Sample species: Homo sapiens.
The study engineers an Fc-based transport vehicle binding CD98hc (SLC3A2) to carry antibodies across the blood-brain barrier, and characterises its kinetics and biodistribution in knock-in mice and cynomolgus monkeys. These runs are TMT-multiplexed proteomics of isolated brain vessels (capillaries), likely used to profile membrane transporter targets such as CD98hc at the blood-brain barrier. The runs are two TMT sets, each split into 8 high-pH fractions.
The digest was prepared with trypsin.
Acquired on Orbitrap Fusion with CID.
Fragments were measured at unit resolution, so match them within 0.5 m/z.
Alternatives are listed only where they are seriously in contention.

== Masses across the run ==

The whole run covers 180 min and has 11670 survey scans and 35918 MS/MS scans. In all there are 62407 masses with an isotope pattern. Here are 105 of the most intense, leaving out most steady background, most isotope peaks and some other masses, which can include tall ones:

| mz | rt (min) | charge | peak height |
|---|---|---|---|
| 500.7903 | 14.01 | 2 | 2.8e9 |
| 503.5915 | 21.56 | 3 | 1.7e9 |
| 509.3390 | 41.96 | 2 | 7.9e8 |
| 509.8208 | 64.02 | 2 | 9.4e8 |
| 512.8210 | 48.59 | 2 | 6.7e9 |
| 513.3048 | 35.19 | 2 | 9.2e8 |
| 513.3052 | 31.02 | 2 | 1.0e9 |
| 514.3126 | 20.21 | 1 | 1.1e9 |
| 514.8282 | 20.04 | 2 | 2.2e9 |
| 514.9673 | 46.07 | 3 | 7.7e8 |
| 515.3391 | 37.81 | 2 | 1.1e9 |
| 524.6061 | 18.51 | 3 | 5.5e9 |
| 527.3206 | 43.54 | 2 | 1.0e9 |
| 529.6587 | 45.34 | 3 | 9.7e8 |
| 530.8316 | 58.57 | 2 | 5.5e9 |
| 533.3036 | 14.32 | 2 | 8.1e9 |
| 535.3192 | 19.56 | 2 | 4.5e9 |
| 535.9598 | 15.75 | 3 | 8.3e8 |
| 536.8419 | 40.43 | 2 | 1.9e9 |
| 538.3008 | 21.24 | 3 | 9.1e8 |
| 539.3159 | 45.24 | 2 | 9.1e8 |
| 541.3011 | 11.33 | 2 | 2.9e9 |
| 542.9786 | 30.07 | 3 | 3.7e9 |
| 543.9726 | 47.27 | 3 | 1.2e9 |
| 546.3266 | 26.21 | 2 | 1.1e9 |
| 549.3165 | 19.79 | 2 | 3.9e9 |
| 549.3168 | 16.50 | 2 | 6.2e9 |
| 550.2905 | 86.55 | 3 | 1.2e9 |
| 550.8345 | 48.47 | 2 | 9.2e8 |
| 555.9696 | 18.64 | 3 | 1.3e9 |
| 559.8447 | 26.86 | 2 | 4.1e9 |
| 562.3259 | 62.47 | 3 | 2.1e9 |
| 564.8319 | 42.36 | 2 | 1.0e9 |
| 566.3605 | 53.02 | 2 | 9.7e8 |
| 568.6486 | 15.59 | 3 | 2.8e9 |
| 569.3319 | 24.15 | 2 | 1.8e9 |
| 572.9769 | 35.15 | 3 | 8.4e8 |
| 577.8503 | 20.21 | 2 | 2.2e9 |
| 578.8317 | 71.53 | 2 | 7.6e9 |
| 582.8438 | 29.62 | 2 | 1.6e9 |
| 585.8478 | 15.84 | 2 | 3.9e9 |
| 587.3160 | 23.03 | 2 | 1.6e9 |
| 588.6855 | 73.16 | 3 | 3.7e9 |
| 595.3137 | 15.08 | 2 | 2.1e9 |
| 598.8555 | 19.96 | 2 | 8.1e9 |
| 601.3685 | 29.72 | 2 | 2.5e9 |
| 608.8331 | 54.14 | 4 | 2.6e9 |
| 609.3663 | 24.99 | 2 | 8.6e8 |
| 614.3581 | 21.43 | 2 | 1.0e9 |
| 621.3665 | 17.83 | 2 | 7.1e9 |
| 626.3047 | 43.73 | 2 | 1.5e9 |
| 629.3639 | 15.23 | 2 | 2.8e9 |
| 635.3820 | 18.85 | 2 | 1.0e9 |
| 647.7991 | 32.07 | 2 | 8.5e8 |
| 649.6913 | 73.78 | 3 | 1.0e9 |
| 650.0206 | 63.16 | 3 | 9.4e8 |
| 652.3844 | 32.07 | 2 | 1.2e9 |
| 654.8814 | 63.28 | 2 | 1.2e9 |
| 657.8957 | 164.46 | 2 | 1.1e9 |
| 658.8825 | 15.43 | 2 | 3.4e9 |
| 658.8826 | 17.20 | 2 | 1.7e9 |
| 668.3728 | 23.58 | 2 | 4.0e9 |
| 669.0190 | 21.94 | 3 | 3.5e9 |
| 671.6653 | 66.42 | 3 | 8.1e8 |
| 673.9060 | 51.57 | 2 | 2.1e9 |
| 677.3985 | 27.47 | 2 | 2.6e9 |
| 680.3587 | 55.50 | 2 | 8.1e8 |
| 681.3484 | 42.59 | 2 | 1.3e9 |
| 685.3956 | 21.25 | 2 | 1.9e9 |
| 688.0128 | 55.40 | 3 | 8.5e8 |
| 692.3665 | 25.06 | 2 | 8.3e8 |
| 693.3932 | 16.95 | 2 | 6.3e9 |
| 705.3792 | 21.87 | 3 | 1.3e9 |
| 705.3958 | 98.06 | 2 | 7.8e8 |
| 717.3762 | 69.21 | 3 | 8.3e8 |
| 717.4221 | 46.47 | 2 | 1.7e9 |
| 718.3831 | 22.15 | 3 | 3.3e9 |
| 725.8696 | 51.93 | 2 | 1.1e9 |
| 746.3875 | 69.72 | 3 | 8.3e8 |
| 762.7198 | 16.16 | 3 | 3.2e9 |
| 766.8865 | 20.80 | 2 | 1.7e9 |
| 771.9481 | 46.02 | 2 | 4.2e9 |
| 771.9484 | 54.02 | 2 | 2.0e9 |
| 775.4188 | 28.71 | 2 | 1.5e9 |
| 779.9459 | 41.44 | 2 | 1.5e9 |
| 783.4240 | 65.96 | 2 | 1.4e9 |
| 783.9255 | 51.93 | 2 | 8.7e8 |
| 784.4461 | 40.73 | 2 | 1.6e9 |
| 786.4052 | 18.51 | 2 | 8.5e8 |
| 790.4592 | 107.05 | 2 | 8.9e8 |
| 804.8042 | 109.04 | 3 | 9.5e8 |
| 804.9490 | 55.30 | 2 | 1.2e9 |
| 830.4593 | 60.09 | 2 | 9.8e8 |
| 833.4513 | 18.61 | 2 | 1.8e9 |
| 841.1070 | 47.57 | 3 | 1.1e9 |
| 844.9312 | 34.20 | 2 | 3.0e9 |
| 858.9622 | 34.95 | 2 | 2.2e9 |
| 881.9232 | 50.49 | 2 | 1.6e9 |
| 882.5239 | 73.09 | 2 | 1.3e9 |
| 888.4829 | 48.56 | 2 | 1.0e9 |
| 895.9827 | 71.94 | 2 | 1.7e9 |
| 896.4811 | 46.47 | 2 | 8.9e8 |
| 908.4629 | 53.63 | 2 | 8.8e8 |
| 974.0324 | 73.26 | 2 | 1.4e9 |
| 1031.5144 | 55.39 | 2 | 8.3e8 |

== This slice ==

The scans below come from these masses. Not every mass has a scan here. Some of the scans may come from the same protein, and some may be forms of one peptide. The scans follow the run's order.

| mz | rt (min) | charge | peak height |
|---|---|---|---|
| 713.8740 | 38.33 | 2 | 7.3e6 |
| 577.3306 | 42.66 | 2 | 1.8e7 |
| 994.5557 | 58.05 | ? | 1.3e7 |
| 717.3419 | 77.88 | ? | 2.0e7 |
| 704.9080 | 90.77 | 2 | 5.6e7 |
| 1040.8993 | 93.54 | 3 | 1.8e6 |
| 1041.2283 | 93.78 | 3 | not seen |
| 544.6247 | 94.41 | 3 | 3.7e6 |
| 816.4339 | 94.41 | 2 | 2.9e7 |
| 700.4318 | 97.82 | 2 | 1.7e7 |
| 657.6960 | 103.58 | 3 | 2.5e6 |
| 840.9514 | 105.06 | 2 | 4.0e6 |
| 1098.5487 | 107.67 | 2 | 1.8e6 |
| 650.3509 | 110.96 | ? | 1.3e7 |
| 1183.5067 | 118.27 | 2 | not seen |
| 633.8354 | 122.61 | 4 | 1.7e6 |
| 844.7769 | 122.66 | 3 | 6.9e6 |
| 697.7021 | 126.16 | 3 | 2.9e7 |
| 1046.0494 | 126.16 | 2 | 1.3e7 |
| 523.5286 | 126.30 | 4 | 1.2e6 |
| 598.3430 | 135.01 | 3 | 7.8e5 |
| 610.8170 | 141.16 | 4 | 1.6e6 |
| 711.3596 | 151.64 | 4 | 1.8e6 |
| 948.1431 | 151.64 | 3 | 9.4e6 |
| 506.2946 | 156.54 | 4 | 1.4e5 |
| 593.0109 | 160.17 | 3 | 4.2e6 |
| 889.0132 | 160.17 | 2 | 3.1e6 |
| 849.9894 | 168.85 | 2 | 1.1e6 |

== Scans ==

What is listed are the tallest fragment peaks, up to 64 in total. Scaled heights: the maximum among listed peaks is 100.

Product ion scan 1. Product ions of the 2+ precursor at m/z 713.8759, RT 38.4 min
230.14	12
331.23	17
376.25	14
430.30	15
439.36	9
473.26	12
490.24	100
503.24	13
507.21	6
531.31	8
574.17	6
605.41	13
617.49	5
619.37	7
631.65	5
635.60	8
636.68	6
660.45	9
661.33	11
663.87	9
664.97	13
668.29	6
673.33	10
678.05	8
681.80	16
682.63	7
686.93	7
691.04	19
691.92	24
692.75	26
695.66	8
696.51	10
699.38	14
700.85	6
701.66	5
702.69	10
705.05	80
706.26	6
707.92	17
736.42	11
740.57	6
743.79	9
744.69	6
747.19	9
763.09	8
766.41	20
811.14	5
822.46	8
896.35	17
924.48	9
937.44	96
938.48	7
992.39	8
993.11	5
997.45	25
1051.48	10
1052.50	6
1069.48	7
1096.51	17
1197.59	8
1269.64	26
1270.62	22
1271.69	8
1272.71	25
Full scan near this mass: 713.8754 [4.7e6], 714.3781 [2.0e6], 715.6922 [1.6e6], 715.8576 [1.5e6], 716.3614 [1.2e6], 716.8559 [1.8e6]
Annotated peaks: b1 = 331.23 | y1 = 376.25 | b2 = 430.30 | y2-17 = 473.26 | y2 = 490.24 | a3 = 503.24 | b3 = 531.31 | y3 = 605.41 | b4-18 = 673.33 | precursor-18^2 = 705.05 | y4 = 736.42 | b5 = 822.46 | y5 = 896.35 | b6 = 937.44 | b6 isotope = 938.48 | y6 = 997.45 | b7 = 1051.48 | b7 isotope = 1052.50 | y7 = 1096.51
Sequences that fit:
* [+229.1629]-TVTC[+57.0215]MDNK[+229.1629] (firm)
Protein: Sushi repeat-containing protein SRPX (SRPX, P78539)

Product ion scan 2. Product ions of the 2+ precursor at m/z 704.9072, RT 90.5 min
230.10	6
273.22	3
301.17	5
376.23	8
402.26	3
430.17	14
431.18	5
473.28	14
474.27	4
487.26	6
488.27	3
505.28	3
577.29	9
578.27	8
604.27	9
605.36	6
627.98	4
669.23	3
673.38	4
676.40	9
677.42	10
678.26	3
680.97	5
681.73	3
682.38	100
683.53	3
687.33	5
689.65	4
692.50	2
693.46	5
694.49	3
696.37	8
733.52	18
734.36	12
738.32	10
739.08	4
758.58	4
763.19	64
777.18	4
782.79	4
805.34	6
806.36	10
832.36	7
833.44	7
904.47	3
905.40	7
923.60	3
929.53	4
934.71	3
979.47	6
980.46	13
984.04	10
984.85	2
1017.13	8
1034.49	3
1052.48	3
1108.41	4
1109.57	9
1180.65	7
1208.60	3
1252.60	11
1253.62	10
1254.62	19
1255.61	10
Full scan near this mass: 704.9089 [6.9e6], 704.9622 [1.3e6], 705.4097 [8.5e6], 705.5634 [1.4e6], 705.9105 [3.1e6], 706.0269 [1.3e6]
Annotated peaks: a1 = 273.22 | b1 = 301.17 | y1 = 376.23 | a2 = 402.26 | b2 = 430.17 | b2 isotope = 431.18 | y3 = 604.27 | y4-18 = 733.52 | b5 = 805.34 | y5-18 = 832.36 | y5-17 = 833.44 | y6 = 979.47 | y7 = 1108.41
Sequences that fit:
* [+229.1629]-AEEVFEVK[+229.1629] (good)
Protein: Neuralized-like protein 4 (NEURL4, Q96JN8)

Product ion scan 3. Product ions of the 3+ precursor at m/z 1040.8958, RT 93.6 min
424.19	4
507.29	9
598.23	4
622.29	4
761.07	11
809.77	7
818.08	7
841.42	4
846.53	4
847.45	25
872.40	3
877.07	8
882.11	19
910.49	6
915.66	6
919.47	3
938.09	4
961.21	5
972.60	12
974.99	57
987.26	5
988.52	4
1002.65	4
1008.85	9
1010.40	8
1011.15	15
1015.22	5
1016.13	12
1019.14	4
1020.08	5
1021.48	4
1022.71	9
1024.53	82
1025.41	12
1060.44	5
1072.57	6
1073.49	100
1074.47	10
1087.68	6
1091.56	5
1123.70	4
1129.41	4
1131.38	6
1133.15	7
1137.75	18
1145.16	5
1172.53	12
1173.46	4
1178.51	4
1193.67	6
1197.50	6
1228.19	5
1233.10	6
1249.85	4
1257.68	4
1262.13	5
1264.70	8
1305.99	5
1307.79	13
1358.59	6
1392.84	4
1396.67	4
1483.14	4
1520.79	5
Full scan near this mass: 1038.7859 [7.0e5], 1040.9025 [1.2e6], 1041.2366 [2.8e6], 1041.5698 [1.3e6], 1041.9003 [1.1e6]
Annotated peaks: y2 = 507.29 | b3 = 598.23 | y3 = 622.29 | b12^2 = 761.07 | b13^2 = 818.08 | y5 = 847.45 | b14^2 = 882.11 | b15^2 = 910.49 | b16^2 = 974.99 | b17^2 = 1024.53 | y7 = 1073.49 | y7 isotope = 1074.47 | b19^2 = 1137.75 | y8 = 1172.53 | y8 isotope = 1173.46 | b9 = 1193.67 | y21^2 = 1262.13 | b10 = 1264.70 | b22^2 = 1307.79 | y10 = 1358.59 | b11 = 1392.84 | y23^2 = 1396.67 | b12 = 1520.79
Sequences that fit:
* [+229.1629]-VLRPQVTAVAQQNQGEVPEPQDMK[+229.1629] (firm)
Protein: Cytoplasmic dynein 1 heavy chain 1 (DYNC1H1, Q14204)

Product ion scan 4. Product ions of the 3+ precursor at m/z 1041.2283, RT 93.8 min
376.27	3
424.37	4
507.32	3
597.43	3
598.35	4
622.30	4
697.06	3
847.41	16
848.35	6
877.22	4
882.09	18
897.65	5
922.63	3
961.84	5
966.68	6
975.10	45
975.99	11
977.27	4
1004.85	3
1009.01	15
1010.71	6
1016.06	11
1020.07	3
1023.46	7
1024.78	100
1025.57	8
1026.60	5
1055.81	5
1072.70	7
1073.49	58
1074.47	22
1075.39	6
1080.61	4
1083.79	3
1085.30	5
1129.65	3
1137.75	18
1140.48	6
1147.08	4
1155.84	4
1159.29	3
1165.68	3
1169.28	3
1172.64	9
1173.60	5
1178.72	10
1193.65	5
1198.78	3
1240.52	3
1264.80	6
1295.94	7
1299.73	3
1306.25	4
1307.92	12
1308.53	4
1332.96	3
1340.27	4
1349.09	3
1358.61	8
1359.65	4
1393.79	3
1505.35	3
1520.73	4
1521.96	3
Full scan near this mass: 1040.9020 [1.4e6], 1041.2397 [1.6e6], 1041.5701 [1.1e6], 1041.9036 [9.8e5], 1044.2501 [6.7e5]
Annotated peaks: y1 = 376.27 | y2 = 507.32 | b9^2 = 597.43 | b3 = 598.35 | y3 = 622.30 | y5 = 847.41 | y5 isotope = 848.35 | b14^2 = 882.09 | b6 = 922.63 | b16^2 = 975.10 | b17-17^2 or b17-18^2 = 1016.06 | b17^2 = 1024.78 | y7 = 1073.49 | y7 isotope = 1074.47 | b19^2 = 1137.75 | a9 = 1165.68 | y8 = 1172.64 | y8 isotope = 1173.60 | b9 = 1193.65 | b10 = 1264.80 | b22^2 = 1307.92 | y22^2 = 1340.27 | y10 = 1358.61 | y10 isotope = 1359.65
Sequences that fit:
* [+229.1629]-VLRPQVTAVAQQNQGEVPEPQDMK[+229.1629] picked at isotope +1 (speculative)
* [+229.1629]-VLRPQVTAVAQQNQGEVPEPQ[+0.9840]DMK[+229.1629] (speculative)
* [+229.1629]-VLRPQVTAVAQ[+0.9840]QNQGEVPEPQDMK[+229.1629] (speculative)
Protein: Cytoplasmic dynein 1 heavy chain 1 (DYNC1H1, Q14204), if the peptide is right

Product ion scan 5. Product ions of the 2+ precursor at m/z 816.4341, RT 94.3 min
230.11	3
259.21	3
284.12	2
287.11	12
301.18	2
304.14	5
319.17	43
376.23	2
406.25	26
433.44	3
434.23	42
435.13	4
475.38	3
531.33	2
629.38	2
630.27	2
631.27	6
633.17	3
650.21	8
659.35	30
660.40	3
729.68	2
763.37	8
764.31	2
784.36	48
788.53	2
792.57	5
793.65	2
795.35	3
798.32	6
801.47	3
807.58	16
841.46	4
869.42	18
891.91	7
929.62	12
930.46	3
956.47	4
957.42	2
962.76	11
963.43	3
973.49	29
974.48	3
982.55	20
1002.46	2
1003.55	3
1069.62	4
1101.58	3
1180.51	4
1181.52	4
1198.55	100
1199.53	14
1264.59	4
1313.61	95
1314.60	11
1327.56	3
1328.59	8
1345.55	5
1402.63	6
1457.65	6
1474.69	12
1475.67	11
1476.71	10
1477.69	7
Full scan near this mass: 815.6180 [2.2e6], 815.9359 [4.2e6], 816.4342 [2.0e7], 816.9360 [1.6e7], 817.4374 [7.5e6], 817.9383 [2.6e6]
Annotated peaks: a1 = 259.21 | b1 = 287.11 | y3-18 = 301.18 | y3 = 319.17 | a2 = 406.25 | b2 or y4 = 434.23 | b3 = 531.33 | a4 = 631.27 | y6-17 = 633.17 | y6 = 650.21 | b4 = 659.35 | b4 isotope = 660.40 | y7 = 763.37 | y7 isotope = 764.31 | precursor-18^2 = 807.58 | a6 = 841.46 | b6 = 869.42 | y9-17 = 956.47 | y9-17 isotope = 957.42 | y9 = 973.49 | y9 isotope = 974.48 | b7 = 982.55 | b8 = 1069.62 | y10 = 1101.58 | y11-18 = 1180.51 | y11 = 1198.55 | y11 isotope = 1199.53 | b10 = 1313.61 | b10 isotope = 1314.60 | y12-18 = 1327.56 | y12-17 = 1328.59 | y12 = 1345.55 | b12 = 1457.65
Sequences that fit:
* [+229.1629]-GFPQPILSEDGSR (firm)
Protein: Myoferlin (MYOF, Q9NZM1)

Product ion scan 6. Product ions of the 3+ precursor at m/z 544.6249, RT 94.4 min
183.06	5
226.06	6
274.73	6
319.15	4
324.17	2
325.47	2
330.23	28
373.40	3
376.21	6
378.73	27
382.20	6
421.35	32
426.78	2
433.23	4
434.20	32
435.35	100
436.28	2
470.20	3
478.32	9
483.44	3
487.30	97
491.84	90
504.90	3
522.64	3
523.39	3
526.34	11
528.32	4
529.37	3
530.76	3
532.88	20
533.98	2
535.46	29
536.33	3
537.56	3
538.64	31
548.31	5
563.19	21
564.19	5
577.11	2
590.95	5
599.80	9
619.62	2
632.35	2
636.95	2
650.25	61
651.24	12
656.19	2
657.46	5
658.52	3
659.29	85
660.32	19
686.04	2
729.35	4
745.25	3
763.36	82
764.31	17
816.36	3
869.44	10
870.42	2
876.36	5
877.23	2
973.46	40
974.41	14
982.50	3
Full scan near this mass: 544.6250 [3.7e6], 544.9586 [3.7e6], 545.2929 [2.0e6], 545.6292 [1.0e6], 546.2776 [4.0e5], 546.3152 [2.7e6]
Same neutral mass as scan 5, in a different charge state and at about the same time. Shared peaks include that scan's b4, b6, b7, y3, y6, y7 and y9.
Annotated peaks: y3 = 319.15 | b4^2 = 330.23 | b5^2 = 378.73 | y7^2 = 382.20 | y4 or b2 = 434.20 | b6^2 = 435.35 | y9-18^2 = 478.32 | y9^2 = 487.30 | b7^2 = 491.84 | b8-18^2 = 526.34 | b8^2 = 535.46 | precursor-18^3 = 538.64 | y5 = 563.19 | y5 isotope = 564.19 | y11^2 or b9^2 = 599.80 | y6 = 650.25 | y6 isotope = 651.24 | b10^2 = 657.46 | b4 = 659.29 | b4 isotope = 660.32 | b12^2 = 729.35 | y7 = 763.36 | y7 isotope = 764.31 | b6 = 869.44 | b6 isotope = 870.42 | y8 = 876.36 | y8 isotope = 877.23 | y9 = 973.46 | y9 isotope = 974.41 | b7 = 982.50
Sequences that fit:
* [+229.1629]-GFPQPILSEDGSR (firm)
Protein: Myoferlin (MYOF, Q9NZM1)

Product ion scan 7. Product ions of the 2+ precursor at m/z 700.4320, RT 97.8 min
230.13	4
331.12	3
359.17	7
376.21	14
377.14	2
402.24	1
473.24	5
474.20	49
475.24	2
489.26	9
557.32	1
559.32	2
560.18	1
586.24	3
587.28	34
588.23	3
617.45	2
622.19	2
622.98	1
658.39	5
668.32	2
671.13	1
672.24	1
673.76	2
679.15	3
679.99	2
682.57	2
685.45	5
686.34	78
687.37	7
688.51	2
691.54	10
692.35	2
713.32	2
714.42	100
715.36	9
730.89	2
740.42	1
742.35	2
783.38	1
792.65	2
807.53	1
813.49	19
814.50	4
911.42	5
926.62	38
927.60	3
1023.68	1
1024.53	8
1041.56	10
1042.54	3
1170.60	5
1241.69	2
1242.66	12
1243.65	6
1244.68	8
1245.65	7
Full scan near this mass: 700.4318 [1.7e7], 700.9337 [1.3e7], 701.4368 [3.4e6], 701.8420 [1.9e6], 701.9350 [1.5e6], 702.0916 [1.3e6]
Annotated peaks: a1 = 331.12 | y1 = 376.21 | y1 isotope = 377.14 | b2 = 474.20 | b2 isotope = 475.24 | y2 = 489.26 | a3 = 559.32 | b3 = 587.28 | b3 isotope = 588.23 | y3 = 617.45 | a4 = 658.39 | b4-18 = 668.32 | b4 = 686.34 | b4 isotope = 687.37 | precursor-18^2 = 691.54 | y4 = 714.42 | y4 isotope = 715.36 | b5 = 783.38 | y5 = 813.49 | y5 isotope = 814.50 | b6 = 911.42 | y6 = 926.62 | y6 isotope = 927.60 | b7 = 1024.53 | y7 = 1041.56 | y7 isotope = 1042.54
Sequences that fit:
* [+229.1629]-EDIVPQLK[+229.1629] (firm)
Protein: Myoferlin (MYOF, Q9NZM1)

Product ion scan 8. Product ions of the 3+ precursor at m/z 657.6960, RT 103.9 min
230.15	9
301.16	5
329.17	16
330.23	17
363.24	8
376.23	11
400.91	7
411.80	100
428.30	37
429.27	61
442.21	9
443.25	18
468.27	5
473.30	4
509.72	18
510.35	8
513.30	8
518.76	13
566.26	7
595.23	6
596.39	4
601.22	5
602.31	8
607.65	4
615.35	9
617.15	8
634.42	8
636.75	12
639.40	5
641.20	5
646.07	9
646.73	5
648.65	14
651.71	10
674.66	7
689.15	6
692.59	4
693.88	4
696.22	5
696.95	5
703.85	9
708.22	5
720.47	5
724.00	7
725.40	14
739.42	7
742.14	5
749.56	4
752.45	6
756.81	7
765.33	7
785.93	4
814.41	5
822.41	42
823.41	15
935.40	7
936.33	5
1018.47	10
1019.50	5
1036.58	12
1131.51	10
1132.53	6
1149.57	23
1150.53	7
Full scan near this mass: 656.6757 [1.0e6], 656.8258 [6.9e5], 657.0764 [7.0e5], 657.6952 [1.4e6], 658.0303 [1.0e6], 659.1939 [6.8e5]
Annotated peaks: y4^2 = 363.24 | y1 = 376.23 | y5^2 or b5^2 = 411.80 | b2 = 473.30 | b7-18^2 or y7-18^2 = 509.72 | y2 = 513.30 | y7^2 or b7^2 = 518.76 | b3 = 602.31 | precursor-18^3 = 651.71 | y4 = 725.40 | b4 = 765.33 | y5 or b5 = 822.41 | b7-18 = 1018.47 | y7 or b7 = 1036.58 | b8 or y8 = 1149.57
Sequences that fit:
* [+229.1629]-GWEYGITIPPDHK[+229.1629] (firm)
Protein: Myoferlin (MYOF, Q9NZM1)

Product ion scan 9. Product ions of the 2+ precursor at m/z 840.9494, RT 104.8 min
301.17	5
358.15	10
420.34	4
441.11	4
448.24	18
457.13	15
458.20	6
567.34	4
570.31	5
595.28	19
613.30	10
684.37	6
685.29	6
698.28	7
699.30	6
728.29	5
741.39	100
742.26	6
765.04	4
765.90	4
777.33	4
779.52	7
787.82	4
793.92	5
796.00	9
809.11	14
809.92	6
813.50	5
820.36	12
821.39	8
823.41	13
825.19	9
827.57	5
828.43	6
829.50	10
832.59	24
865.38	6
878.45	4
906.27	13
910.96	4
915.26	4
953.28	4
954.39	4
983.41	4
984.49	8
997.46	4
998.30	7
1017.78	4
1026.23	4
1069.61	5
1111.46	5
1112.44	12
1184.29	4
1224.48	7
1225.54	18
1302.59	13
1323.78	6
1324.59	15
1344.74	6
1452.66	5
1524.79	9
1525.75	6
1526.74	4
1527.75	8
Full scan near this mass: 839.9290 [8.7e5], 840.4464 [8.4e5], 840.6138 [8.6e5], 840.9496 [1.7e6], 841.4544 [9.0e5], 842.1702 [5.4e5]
Annotated peaks: b1 = 358.15 | b2 = 457.13 | b2 isotope = 458.20 | b3 = 570.31 | y10^2 = 613.30 | b4 = 684.37 | y5 = 698.28 | b5 = 741.39 | b5 isotope = 742.26 | b7 = 983.41 | y8 = 997.46 | y9 = 1111.46 | y10 = 1224.48 | y11 = 1323.78
Sequences that fit:
* [+229.1629]-QVINGIESC[+57.0215]LYR (firm)
Protein: Endonuclease domain-containing 1 protein (ENDOD1, O94919)

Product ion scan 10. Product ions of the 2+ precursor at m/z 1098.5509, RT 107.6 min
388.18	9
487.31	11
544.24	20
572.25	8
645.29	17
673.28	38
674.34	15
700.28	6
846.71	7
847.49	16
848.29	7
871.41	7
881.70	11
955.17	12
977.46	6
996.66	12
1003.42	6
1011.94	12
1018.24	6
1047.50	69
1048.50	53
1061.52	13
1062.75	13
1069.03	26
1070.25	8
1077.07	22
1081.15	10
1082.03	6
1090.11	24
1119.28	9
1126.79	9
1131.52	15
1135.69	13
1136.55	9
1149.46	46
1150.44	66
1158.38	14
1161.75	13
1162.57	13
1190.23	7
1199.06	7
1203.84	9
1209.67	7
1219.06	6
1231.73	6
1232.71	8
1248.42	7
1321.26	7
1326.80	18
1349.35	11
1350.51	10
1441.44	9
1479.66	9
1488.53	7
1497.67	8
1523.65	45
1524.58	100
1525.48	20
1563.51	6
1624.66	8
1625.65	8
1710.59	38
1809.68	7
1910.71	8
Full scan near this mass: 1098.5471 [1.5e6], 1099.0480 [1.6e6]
Annotated peaks: b2 = 388.18 | b3 = 487.31 | b4 = 544.24 | y4 = 572.25 | a5 = 645.29 | b5 = 673.28 | b5 isotope = 674.34 | y5 = 700.28 | y6 = 847.49 | b7 = 871.41 | b15^2 or y16^2 = 955.17 | y8 = 1047.50 | y8 isotope = 1048.50 | b9-18 = 1131.52 | b9 = 1149.46 | y12 = 1523.65 | b13 = 1624.66 | b13 isotope = 1625.65
Sequences that fit:
* [+229.1629]-GTVGEPTYDAEFQHFLR (firm)
Protein: Cytoplasmic dynein 1 heavy chain 1 (DYNC1H1, Q14204)

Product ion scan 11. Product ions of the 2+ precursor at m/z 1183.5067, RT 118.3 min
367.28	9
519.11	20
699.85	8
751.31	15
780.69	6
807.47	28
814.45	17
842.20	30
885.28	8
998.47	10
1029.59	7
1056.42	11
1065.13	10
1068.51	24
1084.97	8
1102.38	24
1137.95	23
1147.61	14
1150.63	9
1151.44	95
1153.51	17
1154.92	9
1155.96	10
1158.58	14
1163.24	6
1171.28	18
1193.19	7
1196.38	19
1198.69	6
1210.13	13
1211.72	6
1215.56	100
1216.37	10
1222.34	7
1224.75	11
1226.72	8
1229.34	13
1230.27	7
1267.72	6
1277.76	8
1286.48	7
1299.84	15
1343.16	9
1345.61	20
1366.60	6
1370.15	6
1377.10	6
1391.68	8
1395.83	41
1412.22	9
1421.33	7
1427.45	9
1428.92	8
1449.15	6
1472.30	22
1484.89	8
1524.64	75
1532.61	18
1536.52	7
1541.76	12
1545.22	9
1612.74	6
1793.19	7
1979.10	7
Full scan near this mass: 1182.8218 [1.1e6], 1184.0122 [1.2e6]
Annotated peaks: b2 or y4-18 = 519.11 | a4 = 814.45 | b4 = 842.20 | y9 = 1068.51 | b7 = 1151.44 | y10 = 1215.56 | y10 isotope = 1216.37 | b9 = 1395.83 | y12 = 1427.45 | y13 = 1524.64 | b11-17 = 1536.52
Sequences that fit:
* [+229.1629]-EC[+57.0215]YC[+57.0215]PPDFPSALYC[+57.0215]DSR (good)
Protein: Prolargin (PRELP, P51888)

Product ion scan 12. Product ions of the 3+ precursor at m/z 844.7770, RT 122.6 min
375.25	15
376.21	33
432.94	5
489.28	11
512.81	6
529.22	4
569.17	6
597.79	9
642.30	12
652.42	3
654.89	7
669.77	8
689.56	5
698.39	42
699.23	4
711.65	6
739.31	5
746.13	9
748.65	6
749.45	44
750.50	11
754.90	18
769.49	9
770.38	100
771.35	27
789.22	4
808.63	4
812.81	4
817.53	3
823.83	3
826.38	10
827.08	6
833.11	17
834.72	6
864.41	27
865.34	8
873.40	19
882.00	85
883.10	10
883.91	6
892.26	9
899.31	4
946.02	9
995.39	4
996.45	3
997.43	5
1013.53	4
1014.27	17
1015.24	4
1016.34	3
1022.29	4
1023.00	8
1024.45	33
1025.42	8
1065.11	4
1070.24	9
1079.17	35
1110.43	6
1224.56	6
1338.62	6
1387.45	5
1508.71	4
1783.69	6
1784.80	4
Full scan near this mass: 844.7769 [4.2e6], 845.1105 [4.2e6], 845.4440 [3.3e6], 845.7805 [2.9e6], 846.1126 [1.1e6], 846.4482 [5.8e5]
Annotated peaks: y4^2 = 375.25 | y1 = 376.21 | y2 = 489.28 | y6^2 = 512.81 | b3 = 529.22 | y7^2 = 569.17 | y8^2 = 597.79 | b4 = 642.30 | y3 = 652.42 | y9^2 = 654.89 | b10^2 = 669.77 | b11^2 = 698.39 | y10^2 = 711.65 | y4 = 749.45 | y4 isotope = 750.50 | b12^2 = 754.90 | y11^2 = 769.49 | b5 = 770.38 | b5 isotope = 771.35 | b13-18^2 or b13-17^2 = 826.38 | y12^2 = 833.11 | y5 = 864.41 | y5 isotope = 865.34 | y13-17^2 or y13-18^2 = 873.40 | y13^2 = 882.00 | b14^2 = 892.26 | y14^2 = 946.02 | b7 = 995.39 | b7 isotope = 996.45 | b16-18^2 = 1013.53 | y6 = 1024.45 | y6 isotope = 1025.42 | b17-18^2 = 1070.24 | b17^2 = 1079.17 | b8 = 1110.43 | b9 = 1224.56 | b10 = 1338.62 | b12 = 1508.71 | b14 = 1783.69 | b14 isotope = 1784.80
Sequences that fit:
* [+229.1629]-GLELQPQDNNGLC[+57.0215]DPYIK[+229.1629] (firm)
Protein: Myoferlin (MYOF, Q9NZM1)

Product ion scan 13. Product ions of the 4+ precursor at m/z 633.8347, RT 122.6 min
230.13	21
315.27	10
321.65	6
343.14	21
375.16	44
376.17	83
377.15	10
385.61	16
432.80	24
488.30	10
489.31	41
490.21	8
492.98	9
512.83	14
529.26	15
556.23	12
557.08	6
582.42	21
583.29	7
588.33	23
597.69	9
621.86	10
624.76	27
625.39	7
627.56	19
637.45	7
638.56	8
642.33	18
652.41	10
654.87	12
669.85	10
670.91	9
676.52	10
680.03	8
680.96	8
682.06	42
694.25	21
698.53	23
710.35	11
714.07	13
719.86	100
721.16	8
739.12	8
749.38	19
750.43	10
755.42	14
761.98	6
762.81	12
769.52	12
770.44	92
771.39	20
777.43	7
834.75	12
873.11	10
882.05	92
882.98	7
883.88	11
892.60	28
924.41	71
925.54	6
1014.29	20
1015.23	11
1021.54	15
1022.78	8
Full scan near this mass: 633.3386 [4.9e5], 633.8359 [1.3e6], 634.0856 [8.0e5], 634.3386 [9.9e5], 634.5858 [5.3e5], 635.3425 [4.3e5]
The same neutral mass as scan 12, in a different charge state and at about the same time. Recurring here: scan 12's y2, y3, y4, y4^2, y6^2, y9^2, y11^2 and y13^2.
Annotated peaks: b4^2 = 321.65 | y4^2 = 375.16 | y1 = 376.17 | y1 isotope = 377.15 | y5^2 = 432.80 | y2 = 489.31 | y2 isotope = 490.21 | y6^2 = 512.83 | b3 = 529.26 | b4 = 642.33 | y3 = 652.41 | y9^2 = 654.87 | b10^2 = 669.85 | b11^2 = 698.53 | y4 = 749.38 | y4 isotope = 750.43 | y11^2 = 769.52 | b5 = 770.44 | b5 isotope = 771.39 | y13^2 = 882.05 | b14^2 = 892.60
Sequences that fit:
* [+229.1629]-GLELQPQDNNGLC[+57.0215]DPYIK[+229.1629] (firm)
Protein: Myoferlin (MYOF, Q9NZM1)

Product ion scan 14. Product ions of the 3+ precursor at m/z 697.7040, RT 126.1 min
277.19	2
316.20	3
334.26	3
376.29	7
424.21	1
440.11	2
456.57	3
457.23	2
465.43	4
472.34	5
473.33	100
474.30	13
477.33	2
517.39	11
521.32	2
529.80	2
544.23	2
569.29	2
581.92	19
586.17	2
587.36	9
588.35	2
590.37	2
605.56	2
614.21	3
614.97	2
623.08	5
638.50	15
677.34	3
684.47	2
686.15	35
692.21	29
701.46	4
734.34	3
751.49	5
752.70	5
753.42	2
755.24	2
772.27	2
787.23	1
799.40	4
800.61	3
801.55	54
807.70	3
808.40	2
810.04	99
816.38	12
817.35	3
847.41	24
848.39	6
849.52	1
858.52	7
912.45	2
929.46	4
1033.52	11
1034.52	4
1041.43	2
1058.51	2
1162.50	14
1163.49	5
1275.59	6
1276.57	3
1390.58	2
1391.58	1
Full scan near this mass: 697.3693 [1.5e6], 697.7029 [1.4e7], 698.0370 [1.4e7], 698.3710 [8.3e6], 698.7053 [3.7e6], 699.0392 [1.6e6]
Annotated peaks: y1 = 376.29 | y6^2 = 465.43 | y2 = 473.33 | y2 isotope = 474.30 | b7^2 = 517.39 | y3-18 = 569.29 | b8^2 = 581.92 | y3 = 587.36 | y3 isotope = 588.35 | y8^2 = 623.08 | b9^2 = 638.50 | b4 = 677.34 | y4 = 701.46 | b5 = 734.34 | y5-17 = 799.40 | b12^2 = 810.04 | y5 = 816.38 | y5 isotope = 817.35 | b6 = 847.41 | b6 isotope = 848.39 | b13^2 = 858.52 | y6-17 = 912.45 | y6 = 929.46 | b7 = 1033.52 | b7 isotope = 1034.52 | y7 = 1058.51 | b8 = 1162.50 | b8 isotope = 1163.49 | b9 = 1275.59 | b9 isotope = 1276.57 | b10 = 1390.58 | b10 isotope = 1391.58
Sequences that fit:
* [+229.1629]-GFNEGLWEIDNNPK[+229.1629] (firm)
Protein: PC4 and SFRS1-interacting protein (PSIP1, O75475)

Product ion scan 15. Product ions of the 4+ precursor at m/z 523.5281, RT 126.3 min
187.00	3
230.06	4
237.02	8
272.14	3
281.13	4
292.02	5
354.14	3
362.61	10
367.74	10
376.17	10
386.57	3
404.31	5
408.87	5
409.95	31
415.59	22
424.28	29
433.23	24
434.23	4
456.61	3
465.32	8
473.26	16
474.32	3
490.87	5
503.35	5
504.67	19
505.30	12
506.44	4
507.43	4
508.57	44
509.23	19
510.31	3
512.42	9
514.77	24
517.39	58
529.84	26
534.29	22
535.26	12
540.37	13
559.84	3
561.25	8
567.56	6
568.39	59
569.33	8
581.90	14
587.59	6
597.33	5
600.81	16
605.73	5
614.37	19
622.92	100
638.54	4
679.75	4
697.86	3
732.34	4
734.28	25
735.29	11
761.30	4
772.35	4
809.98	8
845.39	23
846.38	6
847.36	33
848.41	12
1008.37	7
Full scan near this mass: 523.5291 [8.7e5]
The same neutral mass as scan 14, at another charge and at about the same time. The peaks in common include scan 14's b6, b7^2, b8^2, b12^2, y1, y2, y6^2 and y8^2.
Annotated peaks: b5^2 = 367.74 | y1 = 376.17 | b6^2 = 424.28 | y6^2 = 465.32 | y2 = 473.26 | y2 isotope = 474.32 | b7-18^2 = 508.57 | b7^2 = 517.39 | y7^2 = 529.84 | b8^2 = 581.90 | y8^2 = 622.92 | b5 = 734.28 | b5 isotope = 735.29 | y11^2 = 772.35 | b12^2 = 809.98 | b6 = 847.36 | b6 isotope = 848.41
Sequences that fit:
* [+229.1629]-GFNEGLWEIDNNPK[+229.1629] (firm)
Protein: PC4 and SFRS1-interacting protein (PSIP1, O75475)

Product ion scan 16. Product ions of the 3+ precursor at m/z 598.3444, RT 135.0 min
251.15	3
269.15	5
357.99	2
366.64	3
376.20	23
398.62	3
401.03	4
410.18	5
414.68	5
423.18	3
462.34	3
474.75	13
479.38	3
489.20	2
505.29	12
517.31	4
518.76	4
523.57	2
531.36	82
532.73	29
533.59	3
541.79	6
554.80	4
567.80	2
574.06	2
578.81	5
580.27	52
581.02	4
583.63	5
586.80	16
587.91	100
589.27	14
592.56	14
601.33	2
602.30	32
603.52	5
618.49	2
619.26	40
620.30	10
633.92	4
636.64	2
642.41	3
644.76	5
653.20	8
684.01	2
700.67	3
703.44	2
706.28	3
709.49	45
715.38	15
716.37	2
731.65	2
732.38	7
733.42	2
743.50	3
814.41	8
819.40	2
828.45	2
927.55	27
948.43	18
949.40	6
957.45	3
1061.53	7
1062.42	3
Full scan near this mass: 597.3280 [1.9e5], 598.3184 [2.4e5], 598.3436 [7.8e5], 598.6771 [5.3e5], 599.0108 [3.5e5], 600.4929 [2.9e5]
Annotated peaks: y1 = 376.20 | b5^2 = 410.18 | y5^2 = 423.18 | b6^2 = 474.75 | y2 = 505.29 | b7^2 = 531.36 | b8^2 = 587.91 | precursor-18^3 = 592.56 | y3-18 = 601.33 | y3-17 = 602.30 | y3 = 619.26 | y3 isotope = 620.30 | b9^2 = 644.76 | b4 = 706.28 | b10^2 = 709.49 | y4-17 = 715.38 | y4-17 isotope = 716.37 | y4 = 732.38 | y4 isotope = 733.42 | b5 = 819.40 | b6 = 948.43 | b6 isotope = 949.40 | b7 = 1061.53 | b7 isotope = 1062.42
Sequences that fit:
* [+229.1629]-VEM[+15.9949]TLEILNEK[+229.1629] (firm)
Protein: Myoferlin (MYOF, Q9NZM1)

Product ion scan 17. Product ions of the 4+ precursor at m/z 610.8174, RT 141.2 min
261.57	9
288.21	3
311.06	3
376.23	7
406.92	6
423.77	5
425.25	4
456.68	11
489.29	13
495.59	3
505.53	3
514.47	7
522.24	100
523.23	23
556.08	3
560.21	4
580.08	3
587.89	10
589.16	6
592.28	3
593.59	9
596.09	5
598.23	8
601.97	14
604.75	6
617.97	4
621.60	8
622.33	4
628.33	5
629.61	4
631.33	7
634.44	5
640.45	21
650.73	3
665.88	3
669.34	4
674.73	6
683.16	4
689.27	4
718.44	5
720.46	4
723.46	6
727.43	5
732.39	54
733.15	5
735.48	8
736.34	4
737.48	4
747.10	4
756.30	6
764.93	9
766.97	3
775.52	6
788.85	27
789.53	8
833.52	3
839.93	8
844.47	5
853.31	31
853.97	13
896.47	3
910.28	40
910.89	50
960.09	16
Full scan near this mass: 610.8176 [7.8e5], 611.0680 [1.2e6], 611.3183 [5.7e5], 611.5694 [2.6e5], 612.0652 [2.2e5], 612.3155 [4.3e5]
Annotated peaks: y4^2 = 261.57 | y2 = 288.21 | y3 = 425.25 | b6^2 = 456.68 | y8^2 = 489.29 | y4 = 522.24 | y4 isotope = 523.23 | b8^2 = 587.89 | y5 = 621.60 | b4 = 628.33 | b11^2 = 732.39 | y6 = 735.48 | y6 isotope = 736.34 | y13^2 = 764.93 | b5 = 775.52 | b12^2 = 788.85 | y14^2 = 833.52 | b13^2 = 853.31 | b14^2 = 910.89 | b15^2 = 960.09
Sequences that fit:
* [+229.1629]-DLVAFHDFSSDLENVPHLR (firm)
Protein: Prolargin (PRELP, P51888)

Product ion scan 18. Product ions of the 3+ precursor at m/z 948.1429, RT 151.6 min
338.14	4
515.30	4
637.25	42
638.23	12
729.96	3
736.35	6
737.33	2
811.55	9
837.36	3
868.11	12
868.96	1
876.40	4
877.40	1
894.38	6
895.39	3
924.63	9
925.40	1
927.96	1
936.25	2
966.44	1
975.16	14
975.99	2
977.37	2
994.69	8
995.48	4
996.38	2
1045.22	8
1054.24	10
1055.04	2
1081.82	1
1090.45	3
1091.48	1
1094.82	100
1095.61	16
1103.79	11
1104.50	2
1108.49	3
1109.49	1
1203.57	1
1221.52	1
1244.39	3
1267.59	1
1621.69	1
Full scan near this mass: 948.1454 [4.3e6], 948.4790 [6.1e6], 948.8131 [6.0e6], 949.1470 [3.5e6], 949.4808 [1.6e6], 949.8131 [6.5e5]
Annotated peaks: y2 = 338.14 | b3 = 515.30 | y5 = 637.25 | y5 isotope = 638.23 | b12^2 = 729.96 | y6 = 736.35 | y6 isotope = 737.33 | b13^2 = 811.55 | y7 = 837.36 | b14^2 = 868.11 | y8-18 = 876.40 | y8-18 isotope = 877.40 | y8 = 894.38 | y8 isotope = 895.39 | b15^2 = 924.63 | b16^2 = 975.16 | b17-18^2 = 994.69 | b18-18^2 = 1045.22 | b18^2 = 1054.24 | y10-18 = 1090.45 | y10-18 isotope = 1091.48 | b19-18^2 = 1094.82 | b19^2 = 1103.79 | y10 = 1108.49 | y10 isotope = 1109.49 | b13 = 1621.69
Sequences that fit:
* [+229.1629]-ALTPQC[+57.0215]GSGEDLYILTGTVPSDYR (good)
Protein: Endonuclease domain-containing 1 protein (ENDOD1, O94919)

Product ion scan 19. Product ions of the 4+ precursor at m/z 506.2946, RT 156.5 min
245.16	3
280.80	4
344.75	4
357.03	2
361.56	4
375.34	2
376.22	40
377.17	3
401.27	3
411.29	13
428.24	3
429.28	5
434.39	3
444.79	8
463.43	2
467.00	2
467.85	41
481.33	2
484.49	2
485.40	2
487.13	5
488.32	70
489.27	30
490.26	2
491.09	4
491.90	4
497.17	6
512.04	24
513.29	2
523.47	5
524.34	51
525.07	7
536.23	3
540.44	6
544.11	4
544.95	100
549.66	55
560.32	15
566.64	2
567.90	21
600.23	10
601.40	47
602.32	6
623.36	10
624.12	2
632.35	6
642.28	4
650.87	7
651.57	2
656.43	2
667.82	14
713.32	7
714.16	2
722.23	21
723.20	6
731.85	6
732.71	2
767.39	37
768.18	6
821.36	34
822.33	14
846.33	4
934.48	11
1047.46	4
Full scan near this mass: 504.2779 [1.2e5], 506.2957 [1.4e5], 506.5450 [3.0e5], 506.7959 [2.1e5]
Annotated peaks: y1 = 376.22 | y1 isotope = 377.17 | b5^2 = 411.29 | y6^2 = 444.79 | b6^2 = 467.85 | y7^2 = 488.32 | y2 = 489.27 | y2 isotope = 490.26 | b7^2 = 524.34 | y8^2 = 544.95 | y3 = 560.32 | b8^2 = 567.90 | y9^2 = 601.40 | a3 or b9-18^2 = 623.36 | b9^2 = 632.35 | y10^2 = 650.87 | b10^2 = 667.82 | b4 = 722.23 | b4 isotope = 723.20 | b11^2 = 731.85 | b12^2 = 767.39 | b5 = 821.36 | b5 isotope = 822.33 | b6 = 934.48 | b7 = 1047.46
Sequences that fit:
* [+229.1629]-EEYAVLISEAQAIK[+229.1629] (firm)
Protein: Cytoplasmic dynein 1 heavy chain 1 (DYNC1H1, Q14204)

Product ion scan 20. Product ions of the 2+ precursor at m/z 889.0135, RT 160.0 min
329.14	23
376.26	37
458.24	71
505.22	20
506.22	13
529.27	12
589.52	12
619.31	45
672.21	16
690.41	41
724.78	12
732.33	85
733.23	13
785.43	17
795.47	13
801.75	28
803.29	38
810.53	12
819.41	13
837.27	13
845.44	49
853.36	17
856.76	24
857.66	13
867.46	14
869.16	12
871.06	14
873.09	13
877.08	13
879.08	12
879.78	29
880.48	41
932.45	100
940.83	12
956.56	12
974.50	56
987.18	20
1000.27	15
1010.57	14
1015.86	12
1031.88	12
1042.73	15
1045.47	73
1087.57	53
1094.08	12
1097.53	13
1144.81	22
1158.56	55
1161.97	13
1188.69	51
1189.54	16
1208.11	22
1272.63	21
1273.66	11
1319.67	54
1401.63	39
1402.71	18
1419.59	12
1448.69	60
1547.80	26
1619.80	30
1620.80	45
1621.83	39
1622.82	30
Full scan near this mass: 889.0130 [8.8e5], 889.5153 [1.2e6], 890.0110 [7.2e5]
Relative to scan 16, this peptide measures about 16.00 Da lighter. Recurring here: that scan's y1, y2, y3 and y4. Shifted by that mass: scan 16's b4 to 690.41, b5 to 803.29, b6 to 932.45, b7 to 1045.47.
Annotated peaks: b1 = 329.14 | y1 = 376.26 | b2 = 458.24 | y2 = 505.22 | y3 = 619.31 | b4-18 = 672.21 | b4 = 690.41 | y10^2 = 724.78 | y4 = 732.33 | y4 isotope = 733.23 | b5-18 = 785.43 | b5 = 803.29 | y5 = 845.44 | precursor-18^2 = 879.78 | b6 = 932.45 | y6-18 = 956.56 | y6 = 974.50 | b7 = 1045.47 | y7 = 1087.57 | b8 = 1158.56 | y8 = 1188.69 | y8 isotope = 1189.54 | b9 = 1272.63 | b9 isotope = 1273.66 | y9 = 1319.67 | b10 = 1401.63 | b10 isotope = 1402.71 | y10 = 1448.69
Sequences that fit:
* [+229.1629]-VEMTLEILNEK[+229.1629] (firm)
Protein: Myoferlin (MYOF, Q9NZM1)

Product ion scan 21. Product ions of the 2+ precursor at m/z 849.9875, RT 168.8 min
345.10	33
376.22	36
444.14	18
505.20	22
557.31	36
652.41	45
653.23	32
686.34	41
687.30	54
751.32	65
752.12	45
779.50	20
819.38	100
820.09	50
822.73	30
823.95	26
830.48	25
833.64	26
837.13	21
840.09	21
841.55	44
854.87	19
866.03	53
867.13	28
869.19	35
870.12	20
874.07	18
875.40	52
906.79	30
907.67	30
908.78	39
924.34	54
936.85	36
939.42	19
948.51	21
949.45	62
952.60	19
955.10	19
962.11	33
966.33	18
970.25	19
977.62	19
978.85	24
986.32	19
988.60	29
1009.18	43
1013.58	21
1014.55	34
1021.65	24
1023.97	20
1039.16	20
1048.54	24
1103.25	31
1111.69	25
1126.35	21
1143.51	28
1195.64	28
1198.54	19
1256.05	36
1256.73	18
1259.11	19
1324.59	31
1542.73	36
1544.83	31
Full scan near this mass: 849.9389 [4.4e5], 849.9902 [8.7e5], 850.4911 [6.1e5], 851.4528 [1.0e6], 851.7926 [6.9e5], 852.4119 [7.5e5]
Annotated peaks: b1 = 345.10 | y1 = 376.22 | b2 = 444.14 | y2 = 505.20 | b3 = 557.31 | y3 = 652.41 | b4 = 686.34 | y4 = 751.32 | b6 = 948.51 | y6 = 1013.58
Sequences that fit:
* [+229.1629]-DVLEYVVFEK[+229.1629] (firm)
Protein: Large ribosomal subunit protein mL45 (MRPL45, Q9BRJ2)

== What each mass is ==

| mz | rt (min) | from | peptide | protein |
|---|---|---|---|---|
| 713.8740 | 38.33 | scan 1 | [+229.1629]-TVTC[+57.0215]MDNK[+229.1629] | SRPX |
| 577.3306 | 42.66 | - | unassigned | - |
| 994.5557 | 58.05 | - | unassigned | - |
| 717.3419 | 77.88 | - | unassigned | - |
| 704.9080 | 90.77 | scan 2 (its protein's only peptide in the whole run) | [+229.1629]-AEEVFEVK[+229.1629] | NEURL4 (rests on one peptide) |
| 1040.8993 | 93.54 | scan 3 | [+229.1629]-VLRPQVTAVAQQNQGEVPEPQDMK[+229.1629] | DYNC1H1 |
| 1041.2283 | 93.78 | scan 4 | [+229.1629]-VLRPQVTAVAQQNQGEVPEPQDMK[+229.1629] picked at isotope +1 (only a guess) | DYNC1H1, if the peptide is right |
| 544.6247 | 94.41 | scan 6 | [+229.1629]-GFPQPILSEDGSR | MYOF |
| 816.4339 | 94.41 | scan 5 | [+229.1629]-GFPQPILSEDGSR | MYOF |
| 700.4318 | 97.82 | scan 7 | [+229.1629]-EDIVPQLK[+229.1629] | MYOF |
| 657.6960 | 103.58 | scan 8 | [+229.1629]-GWEYGITIPPDHK[+229.1629] | MYOF |
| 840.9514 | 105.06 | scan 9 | [+229.1629]-QVINGIESC[+57.0215]LYR | ENDOD1 |
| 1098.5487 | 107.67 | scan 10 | [+229.1629]-GTVGEPTYDAEFQHFLR | DYNC1H1 |
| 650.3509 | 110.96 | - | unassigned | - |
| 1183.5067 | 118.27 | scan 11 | [+229.1629]-EC[+57.0215]YC[+57.0215]PPDFPSALYC[+57.0215]DSR | PRELP |
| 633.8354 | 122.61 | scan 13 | [+229.1629]-GLELQPQDNNGLC[+57.0215]DPYIK[+229.1629] | MYOF |
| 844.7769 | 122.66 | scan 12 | [+229.1629]-GLELQPQDNNGLC[+57.0215]DPYIK[+229.1629] | MYOF |
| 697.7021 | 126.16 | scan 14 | [+229.1629]-GFNEGLWEIDNNPK[+229.1629] | PSIP1 |
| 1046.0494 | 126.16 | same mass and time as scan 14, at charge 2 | [+229.1629]-GFNEGLWEIDNNPK[+229.1629] | PSIP1 |
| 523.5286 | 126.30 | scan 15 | [+229.1629]-GFNEGLWEIDNNPK[+229.1629] | PSIP1 |
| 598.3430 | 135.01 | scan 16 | [+229.1629]-VEM[+15.9949]TLEILNEK[+229.1629] | MYOF |
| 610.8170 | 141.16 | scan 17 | [+229.1629]-DLVAFHDFSSDLENVPHLR | PRELP |
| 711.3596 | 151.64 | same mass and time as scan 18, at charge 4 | [+229.1629]-ALTPQC[+57.0215]GSGEDLYILTGTVPSDYR | ENDOD1 |
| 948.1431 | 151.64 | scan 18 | [+229.1629]-ALTPQC[+57.0215]GSGEDLYILTGTVPSDYR | ENDOD1 |
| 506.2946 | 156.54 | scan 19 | [+229.1629]-EEYAVLISEAQAIK[+229.1629] | DYNC1H1 |
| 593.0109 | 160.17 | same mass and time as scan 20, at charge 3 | [+229.1629]-VEMTLEILNEK[+229.1629] | MYOF |
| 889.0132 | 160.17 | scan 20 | [+229.1629]-VEMTLEILNEK[+229.1629] | MYOF |
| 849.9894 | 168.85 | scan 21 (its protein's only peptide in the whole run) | [+229.1629]-DVLEYVVFEK[+229.1629] | MRPL45 (rests on one peptide) |

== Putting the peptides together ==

- Scans 3, 10 and 19: 3 peptides of Cytoplasmic dynein 1 heavy chain 1 (DYNC1H1, Q14204). These scans cover residues 483-506, 3449-3462 and 3894-3910 of its 4646 residues. Scan 4 may belong here too.
- Scans 5, 6, 7, 8, 12, 13, 16 and 20: 5 peptides of Myoferlin (MYOF, Q9NZM1). These scans cover residues 992-1004, 1409-1416, 1562-1579, 1685-1697 and 1966-1976 of its 2061 residues.
- Scans 9 and 18: 2 peptides of Endonuclease domain-containing 1 protein (ENDOD1, O94919). These scans cover residues 185-208 and 367-378 of its 500 residues.
- Scans 11 and 17: 2 peptides of Prolargin (PRELP, P51888). These scans cover residues 76-92 and 335-353 of its 382 residues.